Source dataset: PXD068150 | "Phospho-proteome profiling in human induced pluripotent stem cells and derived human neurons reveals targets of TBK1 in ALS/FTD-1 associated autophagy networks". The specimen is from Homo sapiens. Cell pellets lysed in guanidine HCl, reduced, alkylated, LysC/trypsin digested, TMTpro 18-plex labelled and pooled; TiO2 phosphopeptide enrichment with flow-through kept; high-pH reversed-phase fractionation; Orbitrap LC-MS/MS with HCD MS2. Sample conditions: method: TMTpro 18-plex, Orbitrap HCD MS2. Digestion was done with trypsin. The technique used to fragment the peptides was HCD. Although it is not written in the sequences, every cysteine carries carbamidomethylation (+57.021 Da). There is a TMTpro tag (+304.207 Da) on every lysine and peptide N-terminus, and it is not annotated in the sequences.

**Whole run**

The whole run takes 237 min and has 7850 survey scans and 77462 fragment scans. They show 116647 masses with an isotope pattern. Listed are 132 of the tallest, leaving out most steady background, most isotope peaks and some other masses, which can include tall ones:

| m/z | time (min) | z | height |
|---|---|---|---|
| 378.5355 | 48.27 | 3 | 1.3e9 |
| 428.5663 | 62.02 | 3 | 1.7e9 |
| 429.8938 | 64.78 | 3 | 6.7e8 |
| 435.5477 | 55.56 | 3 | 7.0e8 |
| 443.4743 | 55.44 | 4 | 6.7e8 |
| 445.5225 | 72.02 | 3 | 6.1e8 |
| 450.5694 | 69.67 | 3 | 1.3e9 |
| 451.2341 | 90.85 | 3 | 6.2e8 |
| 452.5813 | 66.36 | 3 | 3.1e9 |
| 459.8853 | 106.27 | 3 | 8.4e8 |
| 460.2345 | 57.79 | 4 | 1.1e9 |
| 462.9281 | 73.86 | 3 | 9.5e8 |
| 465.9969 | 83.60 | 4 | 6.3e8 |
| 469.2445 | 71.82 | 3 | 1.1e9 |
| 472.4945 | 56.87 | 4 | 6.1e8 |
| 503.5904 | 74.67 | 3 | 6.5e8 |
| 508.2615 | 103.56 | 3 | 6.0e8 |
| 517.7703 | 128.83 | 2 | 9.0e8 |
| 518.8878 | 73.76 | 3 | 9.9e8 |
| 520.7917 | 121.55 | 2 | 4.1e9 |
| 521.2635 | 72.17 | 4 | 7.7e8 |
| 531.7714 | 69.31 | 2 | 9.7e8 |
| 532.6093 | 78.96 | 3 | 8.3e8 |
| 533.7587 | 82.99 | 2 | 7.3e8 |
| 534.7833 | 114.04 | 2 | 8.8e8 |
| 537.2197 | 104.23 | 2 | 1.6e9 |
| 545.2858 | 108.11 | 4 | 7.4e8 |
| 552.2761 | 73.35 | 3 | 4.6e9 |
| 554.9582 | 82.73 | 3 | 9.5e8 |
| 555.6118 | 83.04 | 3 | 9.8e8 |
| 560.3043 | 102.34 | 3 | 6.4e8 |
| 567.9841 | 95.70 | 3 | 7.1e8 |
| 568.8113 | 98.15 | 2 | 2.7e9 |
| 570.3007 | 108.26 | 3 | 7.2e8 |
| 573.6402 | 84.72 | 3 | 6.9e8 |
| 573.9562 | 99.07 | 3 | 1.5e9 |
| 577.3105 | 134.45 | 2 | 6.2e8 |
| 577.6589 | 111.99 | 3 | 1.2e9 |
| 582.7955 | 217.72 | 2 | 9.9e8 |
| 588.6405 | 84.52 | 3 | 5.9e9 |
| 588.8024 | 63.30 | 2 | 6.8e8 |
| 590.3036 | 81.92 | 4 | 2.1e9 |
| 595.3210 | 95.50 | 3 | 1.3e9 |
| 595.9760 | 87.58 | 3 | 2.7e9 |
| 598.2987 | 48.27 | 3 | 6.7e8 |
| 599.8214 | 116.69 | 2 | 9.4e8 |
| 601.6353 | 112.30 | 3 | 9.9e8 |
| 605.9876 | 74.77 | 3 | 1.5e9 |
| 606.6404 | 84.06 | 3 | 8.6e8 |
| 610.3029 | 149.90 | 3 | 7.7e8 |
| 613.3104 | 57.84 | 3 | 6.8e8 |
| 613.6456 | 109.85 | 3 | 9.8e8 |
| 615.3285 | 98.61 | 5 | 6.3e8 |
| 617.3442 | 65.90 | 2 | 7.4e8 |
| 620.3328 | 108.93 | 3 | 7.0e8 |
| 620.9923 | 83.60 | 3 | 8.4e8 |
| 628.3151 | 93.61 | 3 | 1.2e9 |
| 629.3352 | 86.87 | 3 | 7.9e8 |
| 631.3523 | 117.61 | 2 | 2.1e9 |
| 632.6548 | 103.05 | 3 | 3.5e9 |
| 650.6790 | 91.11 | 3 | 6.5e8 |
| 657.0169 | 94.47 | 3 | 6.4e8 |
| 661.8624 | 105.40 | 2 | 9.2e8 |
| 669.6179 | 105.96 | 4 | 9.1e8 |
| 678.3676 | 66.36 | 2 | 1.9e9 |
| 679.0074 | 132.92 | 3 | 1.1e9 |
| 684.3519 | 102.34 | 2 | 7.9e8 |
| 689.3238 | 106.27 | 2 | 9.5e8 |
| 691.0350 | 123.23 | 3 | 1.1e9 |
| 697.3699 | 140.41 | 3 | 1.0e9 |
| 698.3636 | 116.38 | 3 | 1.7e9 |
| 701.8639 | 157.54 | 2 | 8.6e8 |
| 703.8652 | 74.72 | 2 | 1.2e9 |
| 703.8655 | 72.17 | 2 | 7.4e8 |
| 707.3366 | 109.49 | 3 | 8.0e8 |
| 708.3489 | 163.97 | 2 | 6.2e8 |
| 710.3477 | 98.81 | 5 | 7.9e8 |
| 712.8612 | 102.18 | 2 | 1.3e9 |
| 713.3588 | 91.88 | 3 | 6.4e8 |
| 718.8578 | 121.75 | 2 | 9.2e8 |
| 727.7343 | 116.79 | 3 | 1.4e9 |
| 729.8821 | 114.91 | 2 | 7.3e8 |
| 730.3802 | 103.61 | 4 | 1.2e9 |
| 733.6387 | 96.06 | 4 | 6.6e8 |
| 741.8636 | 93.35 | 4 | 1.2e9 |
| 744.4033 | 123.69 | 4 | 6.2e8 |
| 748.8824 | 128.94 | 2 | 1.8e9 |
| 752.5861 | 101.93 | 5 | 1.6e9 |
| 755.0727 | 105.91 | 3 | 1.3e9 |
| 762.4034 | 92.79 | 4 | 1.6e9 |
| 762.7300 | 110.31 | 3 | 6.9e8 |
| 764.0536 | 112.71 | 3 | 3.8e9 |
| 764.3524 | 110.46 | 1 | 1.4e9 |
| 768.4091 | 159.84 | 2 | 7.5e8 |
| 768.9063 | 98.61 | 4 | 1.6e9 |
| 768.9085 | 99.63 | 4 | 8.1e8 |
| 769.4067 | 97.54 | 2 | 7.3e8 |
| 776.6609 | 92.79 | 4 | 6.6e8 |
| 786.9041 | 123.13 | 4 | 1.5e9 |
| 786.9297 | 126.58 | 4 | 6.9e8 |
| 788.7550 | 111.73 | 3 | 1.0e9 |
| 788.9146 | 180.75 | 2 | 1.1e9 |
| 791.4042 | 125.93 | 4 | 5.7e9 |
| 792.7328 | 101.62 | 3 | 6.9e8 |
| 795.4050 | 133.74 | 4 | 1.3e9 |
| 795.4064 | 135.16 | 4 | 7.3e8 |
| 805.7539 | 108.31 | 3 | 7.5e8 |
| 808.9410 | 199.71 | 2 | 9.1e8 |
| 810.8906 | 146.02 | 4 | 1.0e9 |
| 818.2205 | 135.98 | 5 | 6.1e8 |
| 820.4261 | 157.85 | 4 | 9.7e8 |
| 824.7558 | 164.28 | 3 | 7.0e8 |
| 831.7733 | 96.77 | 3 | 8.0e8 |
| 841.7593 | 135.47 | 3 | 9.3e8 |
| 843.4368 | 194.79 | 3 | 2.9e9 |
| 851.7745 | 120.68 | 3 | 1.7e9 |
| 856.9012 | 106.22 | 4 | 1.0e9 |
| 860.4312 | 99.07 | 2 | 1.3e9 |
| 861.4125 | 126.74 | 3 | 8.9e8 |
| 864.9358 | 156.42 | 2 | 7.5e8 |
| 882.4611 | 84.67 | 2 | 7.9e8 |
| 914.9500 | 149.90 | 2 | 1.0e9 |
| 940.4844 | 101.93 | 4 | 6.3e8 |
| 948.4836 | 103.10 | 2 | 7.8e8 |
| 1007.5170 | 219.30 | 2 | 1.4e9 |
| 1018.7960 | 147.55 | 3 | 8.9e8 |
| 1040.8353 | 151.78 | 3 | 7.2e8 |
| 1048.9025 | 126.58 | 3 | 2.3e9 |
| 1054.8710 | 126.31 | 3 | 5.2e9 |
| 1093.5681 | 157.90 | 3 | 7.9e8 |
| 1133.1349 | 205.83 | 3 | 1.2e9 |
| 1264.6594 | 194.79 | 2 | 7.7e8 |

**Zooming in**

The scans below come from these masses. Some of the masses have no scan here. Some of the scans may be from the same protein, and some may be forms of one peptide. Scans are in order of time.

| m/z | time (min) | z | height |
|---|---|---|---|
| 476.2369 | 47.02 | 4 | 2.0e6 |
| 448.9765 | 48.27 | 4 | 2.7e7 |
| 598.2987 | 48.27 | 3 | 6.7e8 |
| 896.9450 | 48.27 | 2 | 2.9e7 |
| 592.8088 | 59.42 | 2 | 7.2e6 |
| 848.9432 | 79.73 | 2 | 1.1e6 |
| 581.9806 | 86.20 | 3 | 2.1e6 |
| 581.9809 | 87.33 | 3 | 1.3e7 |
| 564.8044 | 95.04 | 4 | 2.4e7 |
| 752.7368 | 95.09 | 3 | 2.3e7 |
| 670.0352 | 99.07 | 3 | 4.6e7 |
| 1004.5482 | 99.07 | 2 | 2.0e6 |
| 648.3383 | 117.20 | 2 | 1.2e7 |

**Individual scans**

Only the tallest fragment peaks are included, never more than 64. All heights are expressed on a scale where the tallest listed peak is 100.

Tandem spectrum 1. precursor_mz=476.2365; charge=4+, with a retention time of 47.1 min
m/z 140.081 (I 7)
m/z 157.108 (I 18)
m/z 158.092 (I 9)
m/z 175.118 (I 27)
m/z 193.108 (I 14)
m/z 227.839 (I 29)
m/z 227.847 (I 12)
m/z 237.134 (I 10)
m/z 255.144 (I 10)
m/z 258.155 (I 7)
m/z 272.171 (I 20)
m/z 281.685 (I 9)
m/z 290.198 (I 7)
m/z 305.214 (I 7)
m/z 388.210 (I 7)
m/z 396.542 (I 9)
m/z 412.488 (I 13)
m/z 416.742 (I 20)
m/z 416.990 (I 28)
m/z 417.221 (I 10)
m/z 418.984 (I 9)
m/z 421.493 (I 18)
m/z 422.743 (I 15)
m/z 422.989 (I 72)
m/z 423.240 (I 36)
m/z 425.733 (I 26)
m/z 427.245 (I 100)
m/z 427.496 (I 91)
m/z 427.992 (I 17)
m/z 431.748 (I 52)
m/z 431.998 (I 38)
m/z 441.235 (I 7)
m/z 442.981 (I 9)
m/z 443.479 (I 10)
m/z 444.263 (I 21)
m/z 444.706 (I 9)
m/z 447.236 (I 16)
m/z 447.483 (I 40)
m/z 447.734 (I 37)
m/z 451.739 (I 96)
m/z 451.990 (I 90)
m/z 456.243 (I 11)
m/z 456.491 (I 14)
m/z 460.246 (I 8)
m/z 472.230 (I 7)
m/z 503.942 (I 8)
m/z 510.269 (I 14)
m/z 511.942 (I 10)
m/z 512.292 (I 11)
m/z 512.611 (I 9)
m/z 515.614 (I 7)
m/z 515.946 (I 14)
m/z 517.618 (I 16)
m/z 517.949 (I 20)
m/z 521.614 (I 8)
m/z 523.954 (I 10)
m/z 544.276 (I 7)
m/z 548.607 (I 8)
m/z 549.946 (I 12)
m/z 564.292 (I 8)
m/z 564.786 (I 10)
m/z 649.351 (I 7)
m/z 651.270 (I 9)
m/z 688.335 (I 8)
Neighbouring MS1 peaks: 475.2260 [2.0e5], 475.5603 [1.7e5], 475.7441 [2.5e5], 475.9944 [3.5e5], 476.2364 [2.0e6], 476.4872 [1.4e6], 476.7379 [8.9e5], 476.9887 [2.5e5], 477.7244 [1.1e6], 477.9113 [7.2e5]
Interpretation: TRS(ph)RS(ph)PSHTRPR
Reliability: toss-up
Could also be: T(ph)RSRS(ph)PSHTRPR, long shot; TRS(ph)RSPS(ph)HTRPR, long shot; TRSRS(ph)PS(ph)HTRPR, long shot
Fragment annotation under the best match: y1-H2O 157.108 | y1-NH3 158.092 | y1 175.118 | y2-NH3 255.144 | y2 272.171 | b2²⁺ 281.685 | tag ion 305.214 | y7-NH3²⁺ 417.221 | y7²⁺ 425.733 | prec-H3PO4⁴⁺ 451.739 | prec-H3PO4⁴⁺ 13C 451.990 | y8-H3PO4²⁺ 460.246 | y4-NH3 512.292 | y5-NH3 649.351

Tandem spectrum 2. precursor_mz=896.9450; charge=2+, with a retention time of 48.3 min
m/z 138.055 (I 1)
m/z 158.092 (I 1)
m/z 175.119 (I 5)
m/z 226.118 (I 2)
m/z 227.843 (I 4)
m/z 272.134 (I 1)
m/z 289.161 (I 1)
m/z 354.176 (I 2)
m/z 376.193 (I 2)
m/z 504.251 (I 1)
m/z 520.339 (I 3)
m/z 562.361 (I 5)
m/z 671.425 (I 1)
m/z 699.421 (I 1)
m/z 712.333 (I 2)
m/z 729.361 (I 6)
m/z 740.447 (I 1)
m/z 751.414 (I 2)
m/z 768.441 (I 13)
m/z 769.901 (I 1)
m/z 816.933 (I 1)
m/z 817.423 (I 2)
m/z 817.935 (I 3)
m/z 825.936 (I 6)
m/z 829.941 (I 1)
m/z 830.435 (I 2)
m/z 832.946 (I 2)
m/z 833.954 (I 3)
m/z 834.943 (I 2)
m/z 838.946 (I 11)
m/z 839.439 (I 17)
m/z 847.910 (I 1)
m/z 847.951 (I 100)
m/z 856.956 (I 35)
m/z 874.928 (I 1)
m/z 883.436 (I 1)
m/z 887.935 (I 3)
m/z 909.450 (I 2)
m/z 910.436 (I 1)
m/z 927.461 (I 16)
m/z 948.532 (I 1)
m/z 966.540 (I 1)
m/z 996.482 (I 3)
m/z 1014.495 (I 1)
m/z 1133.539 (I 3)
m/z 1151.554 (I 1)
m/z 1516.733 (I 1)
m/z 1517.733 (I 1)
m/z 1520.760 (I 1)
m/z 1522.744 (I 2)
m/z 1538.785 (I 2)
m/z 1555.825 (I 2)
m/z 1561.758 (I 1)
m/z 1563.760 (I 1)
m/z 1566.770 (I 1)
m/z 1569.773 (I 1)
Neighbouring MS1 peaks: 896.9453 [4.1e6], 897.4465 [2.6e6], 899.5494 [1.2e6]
Interpretation: TRHS(ph)PTPQQSNR
Reliability: near certain
Could also be: nothing close
Fragment annotation: y1-NH3 158.092 | y1 175.119 | internal PQ 226.118 | y2-NH3 272.134 | y2 289.161 | internal PQQ 354.176 | y3 376.193 | y4 504.251 | b2 562.361 | a3 671.425 | b3 699.421 | y6-NH3 712.333 | y6 729.361 | b4-H3PO4 768.441 | prec-H3PO4²⁺ 847.951 | prec-H2O²⁺ 887.935 | y8-H2O 909.450 | y8-NH3 910.436 | y8 927.461 | b6-H3PO4 966.540 | y9-H3PO4 996.482 | y10-H3PO4 1133.539

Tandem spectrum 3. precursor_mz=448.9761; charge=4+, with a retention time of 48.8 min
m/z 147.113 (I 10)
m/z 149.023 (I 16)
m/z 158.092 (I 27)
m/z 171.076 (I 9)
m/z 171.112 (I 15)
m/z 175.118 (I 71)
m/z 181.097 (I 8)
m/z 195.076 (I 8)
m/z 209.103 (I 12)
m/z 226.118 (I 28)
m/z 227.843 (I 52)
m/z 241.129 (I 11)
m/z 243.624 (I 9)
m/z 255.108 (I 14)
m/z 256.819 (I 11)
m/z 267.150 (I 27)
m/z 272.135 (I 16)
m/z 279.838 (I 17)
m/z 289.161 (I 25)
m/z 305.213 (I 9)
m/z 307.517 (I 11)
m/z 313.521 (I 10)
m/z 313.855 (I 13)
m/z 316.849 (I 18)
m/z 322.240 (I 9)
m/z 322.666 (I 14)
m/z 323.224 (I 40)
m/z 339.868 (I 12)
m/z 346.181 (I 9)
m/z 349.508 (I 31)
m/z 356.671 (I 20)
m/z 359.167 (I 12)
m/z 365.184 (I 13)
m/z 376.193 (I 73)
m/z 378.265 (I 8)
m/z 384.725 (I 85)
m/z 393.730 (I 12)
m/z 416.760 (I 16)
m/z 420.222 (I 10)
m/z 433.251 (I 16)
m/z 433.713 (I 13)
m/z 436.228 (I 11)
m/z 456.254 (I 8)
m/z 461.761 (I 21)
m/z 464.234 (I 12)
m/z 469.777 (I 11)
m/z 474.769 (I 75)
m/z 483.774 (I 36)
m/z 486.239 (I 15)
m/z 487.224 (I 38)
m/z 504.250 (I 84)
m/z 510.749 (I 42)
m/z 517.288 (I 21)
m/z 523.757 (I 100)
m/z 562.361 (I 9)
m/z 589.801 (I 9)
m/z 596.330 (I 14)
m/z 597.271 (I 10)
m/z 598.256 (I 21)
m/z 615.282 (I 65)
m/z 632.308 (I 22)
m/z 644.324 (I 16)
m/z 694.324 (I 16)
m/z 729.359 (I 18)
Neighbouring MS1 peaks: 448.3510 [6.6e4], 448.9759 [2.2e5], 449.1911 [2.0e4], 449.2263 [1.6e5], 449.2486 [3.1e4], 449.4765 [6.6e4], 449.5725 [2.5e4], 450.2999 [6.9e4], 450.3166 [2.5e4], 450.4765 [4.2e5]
Same neutral mass as scan 2, at another charge and at about the same time. Shared peaks include scan 2's b2, y1, y2, y3, y4 and y6.
Interpretation: TRHS(ph)PTPQQSNR
Reliability: very likely
Could also be: T(ph)RHSPTPQQSNR, long shot
Fragment annotation under the best match: y1-NH3 158.092 | y1 175.118 | internal PQ 226.118 | y4-H2O²⁺ 243.624 | y2-NH3 272.135 | y2 289.161 | tag ion 305.213 | y6-NH3²⁺ 356.671 | y3-NH3 359.167 | y6²⁺ 365.184 | y3 376.193 | a1 378.265 | b4-H3PO4²⁺ 384.725 | b5-H3PO4²⁺ 433.251 | b4²⁺ 433.713 | y8²⁺ 464.234 | b6-H3PO4²⁺ 483.774 | y4-H2O 486.239 | y4-NH3 487.224 | y4 504.250 | b6-H2O²⁺ 523.757 | b2 562.361 | b8-H3PO4²⁺ 596.330 | y5-NH3 615.282 | y5 632.308 | y6 729.359

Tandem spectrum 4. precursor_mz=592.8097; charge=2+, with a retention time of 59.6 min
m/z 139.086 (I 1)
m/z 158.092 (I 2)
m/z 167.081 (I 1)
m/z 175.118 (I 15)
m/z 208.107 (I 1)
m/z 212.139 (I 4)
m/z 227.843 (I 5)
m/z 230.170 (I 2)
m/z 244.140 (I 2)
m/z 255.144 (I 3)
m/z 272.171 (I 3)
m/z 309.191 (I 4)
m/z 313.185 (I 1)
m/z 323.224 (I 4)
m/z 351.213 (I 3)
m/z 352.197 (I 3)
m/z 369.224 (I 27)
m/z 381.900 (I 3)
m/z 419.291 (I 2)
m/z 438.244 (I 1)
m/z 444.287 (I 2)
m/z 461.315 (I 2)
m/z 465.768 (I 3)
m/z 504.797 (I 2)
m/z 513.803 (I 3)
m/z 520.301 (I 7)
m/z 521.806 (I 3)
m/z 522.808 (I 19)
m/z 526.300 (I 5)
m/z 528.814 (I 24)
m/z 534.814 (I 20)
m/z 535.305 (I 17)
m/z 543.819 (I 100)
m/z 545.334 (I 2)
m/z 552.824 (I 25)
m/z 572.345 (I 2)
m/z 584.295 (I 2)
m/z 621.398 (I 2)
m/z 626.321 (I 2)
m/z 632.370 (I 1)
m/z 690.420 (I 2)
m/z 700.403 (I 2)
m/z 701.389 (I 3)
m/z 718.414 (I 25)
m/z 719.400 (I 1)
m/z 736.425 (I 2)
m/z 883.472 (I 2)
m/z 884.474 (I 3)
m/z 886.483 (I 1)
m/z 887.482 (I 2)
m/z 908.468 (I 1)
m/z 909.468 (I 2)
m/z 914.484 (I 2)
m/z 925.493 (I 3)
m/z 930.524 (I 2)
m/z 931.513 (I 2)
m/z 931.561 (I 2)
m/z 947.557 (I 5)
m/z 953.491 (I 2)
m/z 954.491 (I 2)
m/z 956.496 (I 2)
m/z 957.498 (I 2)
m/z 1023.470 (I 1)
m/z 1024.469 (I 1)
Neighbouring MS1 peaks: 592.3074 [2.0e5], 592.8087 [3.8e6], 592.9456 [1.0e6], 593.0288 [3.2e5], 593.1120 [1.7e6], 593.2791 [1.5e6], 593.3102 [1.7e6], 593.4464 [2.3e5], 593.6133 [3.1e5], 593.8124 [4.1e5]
Interpretation: RTSS(ph)PPR
Reliability: toss-up
Could also be: nothing close
Fragment annotation: y1-NH3 158.092 | y1 175.118 | y2-NH3 255.144 | y2 272.171 | y3-H2O 351.213 | y3-NH3 352.197 | y3 369.224 | y4-H3PO4 438.244 | b1 461.315 | prec-H3PO4²⁺ 543.819 | b2-NH3 545.334 | prec-NH3²⁺ 584.295 | a3 621.398 | y6-H3PO4 626.321 | b3-NH3 632.370 | b4-H3PO4 718.414

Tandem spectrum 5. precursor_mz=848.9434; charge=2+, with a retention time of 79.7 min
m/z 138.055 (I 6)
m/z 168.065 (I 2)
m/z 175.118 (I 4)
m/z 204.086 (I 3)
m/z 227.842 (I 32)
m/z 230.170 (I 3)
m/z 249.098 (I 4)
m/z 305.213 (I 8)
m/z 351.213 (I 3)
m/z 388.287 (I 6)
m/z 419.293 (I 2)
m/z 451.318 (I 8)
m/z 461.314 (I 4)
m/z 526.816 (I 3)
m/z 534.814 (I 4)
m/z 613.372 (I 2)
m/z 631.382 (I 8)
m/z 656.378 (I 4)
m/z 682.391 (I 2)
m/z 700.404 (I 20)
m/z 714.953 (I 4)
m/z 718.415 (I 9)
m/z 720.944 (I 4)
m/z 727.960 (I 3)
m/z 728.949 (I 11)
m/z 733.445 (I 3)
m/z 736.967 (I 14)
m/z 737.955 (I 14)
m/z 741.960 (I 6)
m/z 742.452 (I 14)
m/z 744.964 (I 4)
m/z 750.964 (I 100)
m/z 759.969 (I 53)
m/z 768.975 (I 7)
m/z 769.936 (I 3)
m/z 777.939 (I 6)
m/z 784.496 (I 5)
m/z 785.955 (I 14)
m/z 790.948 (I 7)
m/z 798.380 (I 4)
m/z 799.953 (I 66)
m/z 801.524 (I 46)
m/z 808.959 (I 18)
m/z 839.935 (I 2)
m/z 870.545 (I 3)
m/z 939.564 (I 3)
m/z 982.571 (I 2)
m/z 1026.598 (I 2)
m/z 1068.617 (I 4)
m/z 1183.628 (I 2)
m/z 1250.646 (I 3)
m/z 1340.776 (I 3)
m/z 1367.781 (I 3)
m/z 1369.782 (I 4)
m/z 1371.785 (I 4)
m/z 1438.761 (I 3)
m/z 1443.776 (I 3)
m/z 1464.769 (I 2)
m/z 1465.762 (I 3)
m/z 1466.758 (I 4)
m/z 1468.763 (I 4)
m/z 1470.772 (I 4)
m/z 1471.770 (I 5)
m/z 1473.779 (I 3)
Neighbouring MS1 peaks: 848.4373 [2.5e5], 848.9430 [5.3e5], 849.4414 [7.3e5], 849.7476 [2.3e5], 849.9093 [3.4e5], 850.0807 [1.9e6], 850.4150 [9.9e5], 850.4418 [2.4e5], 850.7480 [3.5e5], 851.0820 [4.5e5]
Interpretation: RTS(ph)S(ph)PPRK
Reliability: likely
Could also be: RT(ph)SS(ph)PPRK, long shot
Fragment annotation under the best match: tag ion 305.213 | internal PPR 351.213 | y1 451.318 | b1 461.314 | b3-H3PO4 631.382 | y4-NH3 784.496 | b4-H3PO4 798.380 | prec-H3PO4²⁺ 799.953 | y4 801.524 | prec-H2O²⁺ 839.935 | y5-H3PO4 870.545

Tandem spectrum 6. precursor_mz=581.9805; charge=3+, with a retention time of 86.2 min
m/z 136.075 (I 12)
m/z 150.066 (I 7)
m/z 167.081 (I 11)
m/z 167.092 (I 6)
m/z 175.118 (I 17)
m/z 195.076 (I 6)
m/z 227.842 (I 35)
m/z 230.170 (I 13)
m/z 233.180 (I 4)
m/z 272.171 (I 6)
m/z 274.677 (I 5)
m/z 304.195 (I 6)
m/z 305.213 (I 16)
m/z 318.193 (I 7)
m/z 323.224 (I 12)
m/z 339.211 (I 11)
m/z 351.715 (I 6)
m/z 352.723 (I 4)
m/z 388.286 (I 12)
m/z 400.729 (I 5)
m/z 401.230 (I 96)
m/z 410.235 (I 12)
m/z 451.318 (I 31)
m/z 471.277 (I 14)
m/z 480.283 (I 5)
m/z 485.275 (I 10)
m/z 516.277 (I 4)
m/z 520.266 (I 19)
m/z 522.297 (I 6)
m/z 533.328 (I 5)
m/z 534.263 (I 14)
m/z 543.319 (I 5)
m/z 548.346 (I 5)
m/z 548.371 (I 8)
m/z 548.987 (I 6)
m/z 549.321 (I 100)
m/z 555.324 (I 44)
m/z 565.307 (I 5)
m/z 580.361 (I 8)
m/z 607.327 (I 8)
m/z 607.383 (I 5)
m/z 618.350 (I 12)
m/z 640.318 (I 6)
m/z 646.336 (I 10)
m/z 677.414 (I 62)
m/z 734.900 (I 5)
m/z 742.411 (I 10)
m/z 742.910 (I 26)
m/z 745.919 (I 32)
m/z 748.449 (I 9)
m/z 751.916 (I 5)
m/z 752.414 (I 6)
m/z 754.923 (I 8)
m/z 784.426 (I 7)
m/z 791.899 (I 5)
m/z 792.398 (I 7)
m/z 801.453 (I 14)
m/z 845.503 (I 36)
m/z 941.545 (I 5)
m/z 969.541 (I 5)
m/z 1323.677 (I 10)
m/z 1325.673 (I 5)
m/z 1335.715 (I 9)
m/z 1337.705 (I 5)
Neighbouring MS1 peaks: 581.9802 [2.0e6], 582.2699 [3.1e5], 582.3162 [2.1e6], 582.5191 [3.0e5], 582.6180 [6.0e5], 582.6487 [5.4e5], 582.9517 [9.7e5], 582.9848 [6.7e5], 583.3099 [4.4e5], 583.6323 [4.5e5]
Interpretation: SRSPS(ph)PAPEK
Reliability: near certain
Could also be: nothing close
Fragment annotation: b2²⁺ 274.677 | tag ion 305.213 | b3²⁺ 318.193 | y3²⁺ 339.211 | b5-H3PO4²⁺ 401.230 | y1 451.318 | b7-H3PO4²⁺ 485.275 | b7²⁺ 534.263 | b2 548.346 | prec-H3PO4³⁺ 549.321 | y2 580.361 | a3 607.383 | b3-NH3 618.350 | y3 677.414 | y4 748.449 | b5-H3PO4 801.453 | y5 845.503 | b7-H3PO4 969.541

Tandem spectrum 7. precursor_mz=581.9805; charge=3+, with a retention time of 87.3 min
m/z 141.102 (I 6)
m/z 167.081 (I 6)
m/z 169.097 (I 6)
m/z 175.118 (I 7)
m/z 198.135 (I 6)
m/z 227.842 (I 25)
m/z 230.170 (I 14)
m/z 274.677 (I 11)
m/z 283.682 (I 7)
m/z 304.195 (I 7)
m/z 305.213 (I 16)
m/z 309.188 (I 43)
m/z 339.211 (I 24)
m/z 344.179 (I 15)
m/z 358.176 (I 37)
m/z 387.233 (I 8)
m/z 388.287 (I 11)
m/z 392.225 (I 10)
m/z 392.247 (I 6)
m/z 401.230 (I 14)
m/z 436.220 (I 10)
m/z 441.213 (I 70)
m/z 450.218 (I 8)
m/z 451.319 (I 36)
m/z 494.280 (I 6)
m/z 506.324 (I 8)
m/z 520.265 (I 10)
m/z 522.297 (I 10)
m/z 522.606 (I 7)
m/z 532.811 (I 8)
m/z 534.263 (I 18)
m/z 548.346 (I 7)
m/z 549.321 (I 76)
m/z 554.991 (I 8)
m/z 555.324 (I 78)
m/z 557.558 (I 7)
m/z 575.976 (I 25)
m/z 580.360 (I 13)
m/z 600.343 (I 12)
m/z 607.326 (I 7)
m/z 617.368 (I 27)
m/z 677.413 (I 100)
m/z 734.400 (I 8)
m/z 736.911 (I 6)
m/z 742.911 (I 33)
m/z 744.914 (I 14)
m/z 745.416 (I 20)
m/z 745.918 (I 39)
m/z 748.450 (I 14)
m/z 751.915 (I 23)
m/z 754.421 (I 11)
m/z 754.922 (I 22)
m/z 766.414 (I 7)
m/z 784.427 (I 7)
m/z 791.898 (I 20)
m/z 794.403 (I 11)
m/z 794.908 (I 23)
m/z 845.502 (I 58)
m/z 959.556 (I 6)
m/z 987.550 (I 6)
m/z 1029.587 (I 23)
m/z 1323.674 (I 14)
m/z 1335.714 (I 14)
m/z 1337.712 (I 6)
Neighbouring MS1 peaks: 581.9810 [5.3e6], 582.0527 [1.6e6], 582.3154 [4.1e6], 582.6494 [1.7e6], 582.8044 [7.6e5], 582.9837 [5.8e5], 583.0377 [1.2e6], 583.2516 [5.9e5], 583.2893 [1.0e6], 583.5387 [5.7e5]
Same precursor as scan 6. A modification may sit on another residue here, which would move the fragments between the two sites. Shared peaks include that scan's b2²⁺, b7²⁺, y1, y2, y3, y3²⁺, y4 and y5.
Interpretation: SRS(ph)PSPAPEK
Reliability: near certain
Could also be: nothing close
Fragment annotation: internal PA-CO 141.102 | internal PA 169.097 | b2²⁺ 274.677 | tag ion 305.213 | b3-H3PO4²⁺ 309.188 | y3²⁺ 339.211 | b3²⁺ 358.176 | b1 392.247 | b5-H3PO4²⁺ 401.230 | b5-H2O²⁺ 441.213 | b5²⁺ 450.218 | y1 451.319 | b7²⁺ 534.263 | b2 548.346 | prec-H3PO4³⁺ 549.321 | prec-H2O³⁺ 575.976 | y2 580.360 | b3-H3PO4 617.368 | y3 677.413 | y4 748.450 | y5 845.502 | y7 1029.587

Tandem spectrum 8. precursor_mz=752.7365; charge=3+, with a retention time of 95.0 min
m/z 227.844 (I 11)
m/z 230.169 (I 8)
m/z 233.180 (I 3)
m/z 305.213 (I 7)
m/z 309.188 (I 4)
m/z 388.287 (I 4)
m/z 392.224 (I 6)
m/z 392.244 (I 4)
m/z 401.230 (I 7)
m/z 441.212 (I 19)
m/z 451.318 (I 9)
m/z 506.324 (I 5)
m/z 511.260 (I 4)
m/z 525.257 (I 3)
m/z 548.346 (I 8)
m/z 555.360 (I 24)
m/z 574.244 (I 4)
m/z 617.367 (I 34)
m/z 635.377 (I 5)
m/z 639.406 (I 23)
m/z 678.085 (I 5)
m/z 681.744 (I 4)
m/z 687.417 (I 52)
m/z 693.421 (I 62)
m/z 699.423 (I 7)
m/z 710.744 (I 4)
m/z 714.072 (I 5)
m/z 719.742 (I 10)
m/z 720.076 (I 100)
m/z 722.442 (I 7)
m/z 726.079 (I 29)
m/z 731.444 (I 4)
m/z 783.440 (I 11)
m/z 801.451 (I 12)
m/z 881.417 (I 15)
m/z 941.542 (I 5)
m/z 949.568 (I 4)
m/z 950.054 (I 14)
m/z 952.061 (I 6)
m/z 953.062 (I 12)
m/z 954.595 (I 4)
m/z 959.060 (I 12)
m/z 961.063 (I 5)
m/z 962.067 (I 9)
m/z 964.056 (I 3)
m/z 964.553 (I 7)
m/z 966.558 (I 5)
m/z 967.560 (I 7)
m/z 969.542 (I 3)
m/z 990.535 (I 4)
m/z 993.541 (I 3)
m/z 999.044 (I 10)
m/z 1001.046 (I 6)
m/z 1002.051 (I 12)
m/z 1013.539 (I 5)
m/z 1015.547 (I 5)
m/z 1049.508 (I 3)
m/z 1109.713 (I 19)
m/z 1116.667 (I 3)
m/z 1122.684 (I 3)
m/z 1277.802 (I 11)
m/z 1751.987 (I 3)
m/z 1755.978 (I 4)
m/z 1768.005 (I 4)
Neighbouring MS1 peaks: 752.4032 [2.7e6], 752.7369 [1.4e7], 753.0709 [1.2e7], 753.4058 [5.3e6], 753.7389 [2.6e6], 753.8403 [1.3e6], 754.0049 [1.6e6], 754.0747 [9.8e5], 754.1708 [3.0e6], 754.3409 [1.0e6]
Relative to scan 7, the neutral mass is about 512.27 Da heavier. The peaks in common include that scan's b1, b2 and y1.
Interpretation: SRS(ph)PS(ph)PAPEKK
Reliability: near certain
Could also be: nothing close
Fragment annotation: tag ion 305.213 | b3-H3PO4²⁺ 309.188 | b1 392.244 | b5-H3PO4²⁺ 441.212 | y1 451.318 | b7-H3PO4²⁺ 525.257 | b2 548.346 | y4²⁺ 555.360 | b7²⁺ 574.244 | b3-H3PO4 617.367 | y6²⁺ 639.406 | prec-H3PO4³⁺ 720.076 | y8-H3PO4²⁺ 722.442 | b5-H3PO4 881.417 | b7-H3PO4 1049.508 | y4 1109.713 | y6 1277.802

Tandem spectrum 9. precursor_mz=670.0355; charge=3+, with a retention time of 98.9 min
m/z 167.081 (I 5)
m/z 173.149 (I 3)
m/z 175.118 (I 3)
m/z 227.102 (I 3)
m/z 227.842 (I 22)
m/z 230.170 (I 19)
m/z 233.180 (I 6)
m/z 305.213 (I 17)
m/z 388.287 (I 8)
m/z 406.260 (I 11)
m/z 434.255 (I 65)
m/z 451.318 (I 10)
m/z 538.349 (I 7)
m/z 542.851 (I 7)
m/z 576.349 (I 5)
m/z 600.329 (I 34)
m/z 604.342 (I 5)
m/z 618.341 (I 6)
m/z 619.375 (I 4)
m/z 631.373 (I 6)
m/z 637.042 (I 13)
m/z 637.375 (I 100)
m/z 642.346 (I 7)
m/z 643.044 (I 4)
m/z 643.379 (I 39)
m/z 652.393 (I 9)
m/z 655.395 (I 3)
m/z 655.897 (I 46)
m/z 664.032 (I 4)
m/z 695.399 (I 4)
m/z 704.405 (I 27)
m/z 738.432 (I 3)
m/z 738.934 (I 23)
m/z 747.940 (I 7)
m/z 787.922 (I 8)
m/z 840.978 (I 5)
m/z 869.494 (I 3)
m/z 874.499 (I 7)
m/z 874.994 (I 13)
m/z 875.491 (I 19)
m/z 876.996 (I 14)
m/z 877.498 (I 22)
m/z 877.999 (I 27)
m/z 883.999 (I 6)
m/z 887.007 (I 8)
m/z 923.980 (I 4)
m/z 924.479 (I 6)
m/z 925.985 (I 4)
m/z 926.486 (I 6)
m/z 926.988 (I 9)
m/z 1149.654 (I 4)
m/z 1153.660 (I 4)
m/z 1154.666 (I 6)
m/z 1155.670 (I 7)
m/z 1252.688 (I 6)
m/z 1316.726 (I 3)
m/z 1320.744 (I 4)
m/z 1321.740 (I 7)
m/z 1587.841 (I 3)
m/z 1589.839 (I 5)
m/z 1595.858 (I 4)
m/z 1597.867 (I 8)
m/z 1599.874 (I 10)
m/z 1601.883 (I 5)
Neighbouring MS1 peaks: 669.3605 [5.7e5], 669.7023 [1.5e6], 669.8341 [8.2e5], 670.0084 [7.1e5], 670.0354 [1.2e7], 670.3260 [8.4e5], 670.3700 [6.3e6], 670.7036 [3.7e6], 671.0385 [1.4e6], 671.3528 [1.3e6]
Interpretation: EPS(ph)PEKNSK
Reliability: near certain
Could also be: nothing close
Fragment annotation: internal PE 227.102 | tag ion 305.213 | a1 406.260 | b1 434.255 | y1 451.318 | y2 538.349 | y4²⁺ 542.851 | b3-H3PO4 600.329 | prec-H3PO4³⁺ 637.375 | y3 652.393 | y6²⁺ 655.897 | prec-H2O³⁺ 664.032 | y8-H3PO4²⁺ 738.934 | y8²⁺ 787.922

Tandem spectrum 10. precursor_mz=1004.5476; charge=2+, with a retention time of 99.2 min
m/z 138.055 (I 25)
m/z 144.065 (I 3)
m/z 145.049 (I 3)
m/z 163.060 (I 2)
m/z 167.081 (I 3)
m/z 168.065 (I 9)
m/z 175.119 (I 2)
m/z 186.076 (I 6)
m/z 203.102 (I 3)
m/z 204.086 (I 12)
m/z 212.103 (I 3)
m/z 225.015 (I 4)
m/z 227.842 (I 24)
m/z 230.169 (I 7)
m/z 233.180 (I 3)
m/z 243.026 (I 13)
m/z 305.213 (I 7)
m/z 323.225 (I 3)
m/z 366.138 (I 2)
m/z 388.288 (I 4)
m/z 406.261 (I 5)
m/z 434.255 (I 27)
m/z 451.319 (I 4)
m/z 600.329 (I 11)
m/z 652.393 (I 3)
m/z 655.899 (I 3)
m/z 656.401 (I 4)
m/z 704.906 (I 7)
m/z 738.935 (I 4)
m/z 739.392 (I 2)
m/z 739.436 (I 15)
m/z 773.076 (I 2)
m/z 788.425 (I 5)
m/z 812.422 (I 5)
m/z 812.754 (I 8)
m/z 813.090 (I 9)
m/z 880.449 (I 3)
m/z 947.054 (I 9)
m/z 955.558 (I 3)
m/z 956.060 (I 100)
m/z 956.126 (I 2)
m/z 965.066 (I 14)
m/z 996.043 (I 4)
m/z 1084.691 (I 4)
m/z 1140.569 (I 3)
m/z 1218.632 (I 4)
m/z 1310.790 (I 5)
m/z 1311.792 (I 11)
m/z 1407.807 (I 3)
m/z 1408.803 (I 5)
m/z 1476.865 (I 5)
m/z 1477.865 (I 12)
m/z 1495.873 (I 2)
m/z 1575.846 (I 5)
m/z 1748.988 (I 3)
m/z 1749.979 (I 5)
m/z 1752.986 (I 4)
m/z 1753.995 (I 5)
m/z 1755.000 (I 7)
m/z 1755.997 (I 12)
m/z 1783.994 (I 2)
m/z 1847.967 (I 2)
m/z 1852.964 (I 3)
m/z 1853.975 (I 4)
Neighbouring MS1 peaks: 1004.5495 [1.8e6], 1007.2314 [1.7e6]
Same neutral mass as scan 9, in a different charge state and at about the same time. Shared peaks include that scan's b1, y1, y3 and y6²⁺.
Interpretation: EPS(ph)PEKNSK
Reliability: near certain
Could also be: nothing close
Fragment annotation: tag ion 305.213 | a1 406.261 | b1 434.255 | y1 451.319 | b3-H3PO4 600.329 | y3 652.393 | y6²⁺ 655.899 | y6²⁺ 13C 656.401 | y8-H3PO4²⁺ 738.935 | y7²⁺ 739.392 | prec-H3PO4²⁺ 955.558 | prec-NH3²⁺ 996.043 | y4 1084.691 | y6 1310.790 | y8-H3PO4 1476.865

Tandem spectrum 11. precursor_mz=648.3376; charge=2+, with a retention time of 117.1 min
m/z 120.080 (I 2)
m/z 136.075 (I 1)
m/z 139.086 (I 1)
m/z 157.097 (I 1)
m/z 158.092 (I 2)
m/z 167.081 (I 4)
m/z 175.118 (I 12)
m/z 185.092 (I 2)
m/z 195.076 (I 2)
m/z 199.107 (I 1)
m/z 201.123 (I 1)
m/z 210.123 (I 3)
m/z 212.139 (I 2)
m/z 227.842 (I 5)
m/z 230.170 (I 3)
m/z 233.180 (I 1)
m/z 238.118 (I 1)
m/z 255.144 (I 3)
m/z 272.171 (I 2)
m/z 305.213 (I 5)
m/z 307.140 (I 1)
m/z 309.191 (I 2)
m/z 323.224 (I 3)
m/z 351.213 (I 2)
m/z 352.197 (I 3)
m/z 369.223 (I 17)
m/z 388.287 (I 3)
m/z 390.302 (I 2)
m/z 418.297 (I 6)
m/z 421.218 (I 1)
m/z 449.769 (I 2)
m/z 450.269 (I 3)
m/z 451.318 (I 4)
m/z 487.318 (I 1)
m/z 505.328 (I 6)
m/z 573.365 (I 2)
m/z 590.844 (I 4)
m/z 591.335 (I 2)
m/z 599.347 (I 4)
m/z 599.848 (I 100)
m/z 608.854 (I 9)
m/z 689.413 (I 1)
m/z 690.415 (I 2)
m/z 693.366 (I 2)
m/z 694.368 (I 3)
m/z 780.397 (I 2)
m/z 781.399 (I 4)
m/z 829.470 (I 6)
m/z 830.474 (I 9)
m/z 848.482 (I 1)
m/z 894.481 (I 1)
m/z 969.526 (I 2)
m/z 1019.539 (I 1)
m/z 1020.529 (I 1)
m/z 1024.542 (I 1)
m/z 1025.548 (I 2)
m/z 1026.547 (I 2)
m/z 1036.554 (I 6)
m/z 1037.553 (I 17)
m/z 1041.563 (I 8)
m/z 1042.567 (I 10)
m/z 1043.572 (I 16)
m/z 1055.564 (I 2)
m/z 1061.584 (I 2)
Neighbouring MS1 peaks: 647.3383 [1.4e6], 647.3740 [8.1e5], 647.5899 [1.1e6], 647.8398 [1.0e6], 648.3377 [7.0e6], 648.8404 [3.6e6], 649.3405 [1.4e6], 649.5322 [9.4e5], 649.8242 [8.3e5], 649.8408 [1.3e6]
Interpretation: LSPSAS(ph)PPR
Reliability: very likely
Could also be: LSPS(ph)ASPPR, long shot
Fragment annotation under the best match: y1-NH3 158.092 | y1 175.118 | y2-NH3 255.144 | y2 272.171 | tag ion 305.213 | y3-H2O 351.213 | y3-NH3 352.197 | y3 369.223 | a1 390.302 | b1 418.297 | b2-H2O 487.318 | b2 505.328 | prec-H3PO4²⁺ 599.347 | b4 689.413 | y7-H3PO4 693.366 | y8-H3PO4 780.397 | b6-H3PO4 829.470

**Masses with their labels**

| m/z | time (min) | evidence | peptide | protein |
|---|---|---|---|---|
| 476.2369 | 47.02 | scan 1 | TRS(ph)RS(ph)PSHTRPR (only a guess) | SRRM1, if the peptide is right |
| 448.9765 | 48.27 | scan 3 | TRHS(ph)PTPQQSNR (site uncertain) | SRRM1 |
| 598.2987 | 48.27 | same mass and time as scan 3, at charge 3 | TRHS(ph)PTPQQSNR (site uncertain) | SRRM1 |
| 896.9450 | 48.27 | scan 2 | TRHS(ph)PTPQQSNR | SRRM1 |
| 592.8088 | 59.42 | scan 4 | RTSS(ph)PPR (uncertain) | SRRM1, if the peptide is right |
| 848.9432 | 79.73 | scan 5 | RTS(ph)S(ph)PPRK (site uncertain) | SRRM1 |
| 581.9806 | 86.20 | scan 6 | SRSPS(ph)PAPEK | SRRM1 |
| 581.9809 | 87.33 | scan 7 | SRS(ph)PSPAPEK | SRRM1 |
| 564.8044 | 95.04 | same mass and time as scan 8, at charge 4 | SRS(ph)PS(ph)PAPEKK | SRRM1 |
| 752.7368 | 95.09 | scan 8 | SRS(ph)PS(ph)PAPEKK | SRRM1 |
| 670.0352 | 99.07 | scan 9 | EPS(ph)PEKNSK | SRRM1 |
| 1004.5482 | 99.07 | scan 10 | EPS(ph)PEKNSK | SRRM1 |
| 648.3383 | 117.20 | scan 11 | LSPSAS(ph)PPR (site uncertain) | SRRM1 |

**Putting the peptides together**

- Scans 2, 3, 5, 6, 7, 8, 9, 10 and 11: 6 peptides of Serine/arginine repetitive matrix protein 1 (SRRM1, Q8IYB3). These scans cover residues 207-217, 258-266, 377-384, 388-396 and 411-422 of its 904 residues. Scans 1 and 4 may belong here too.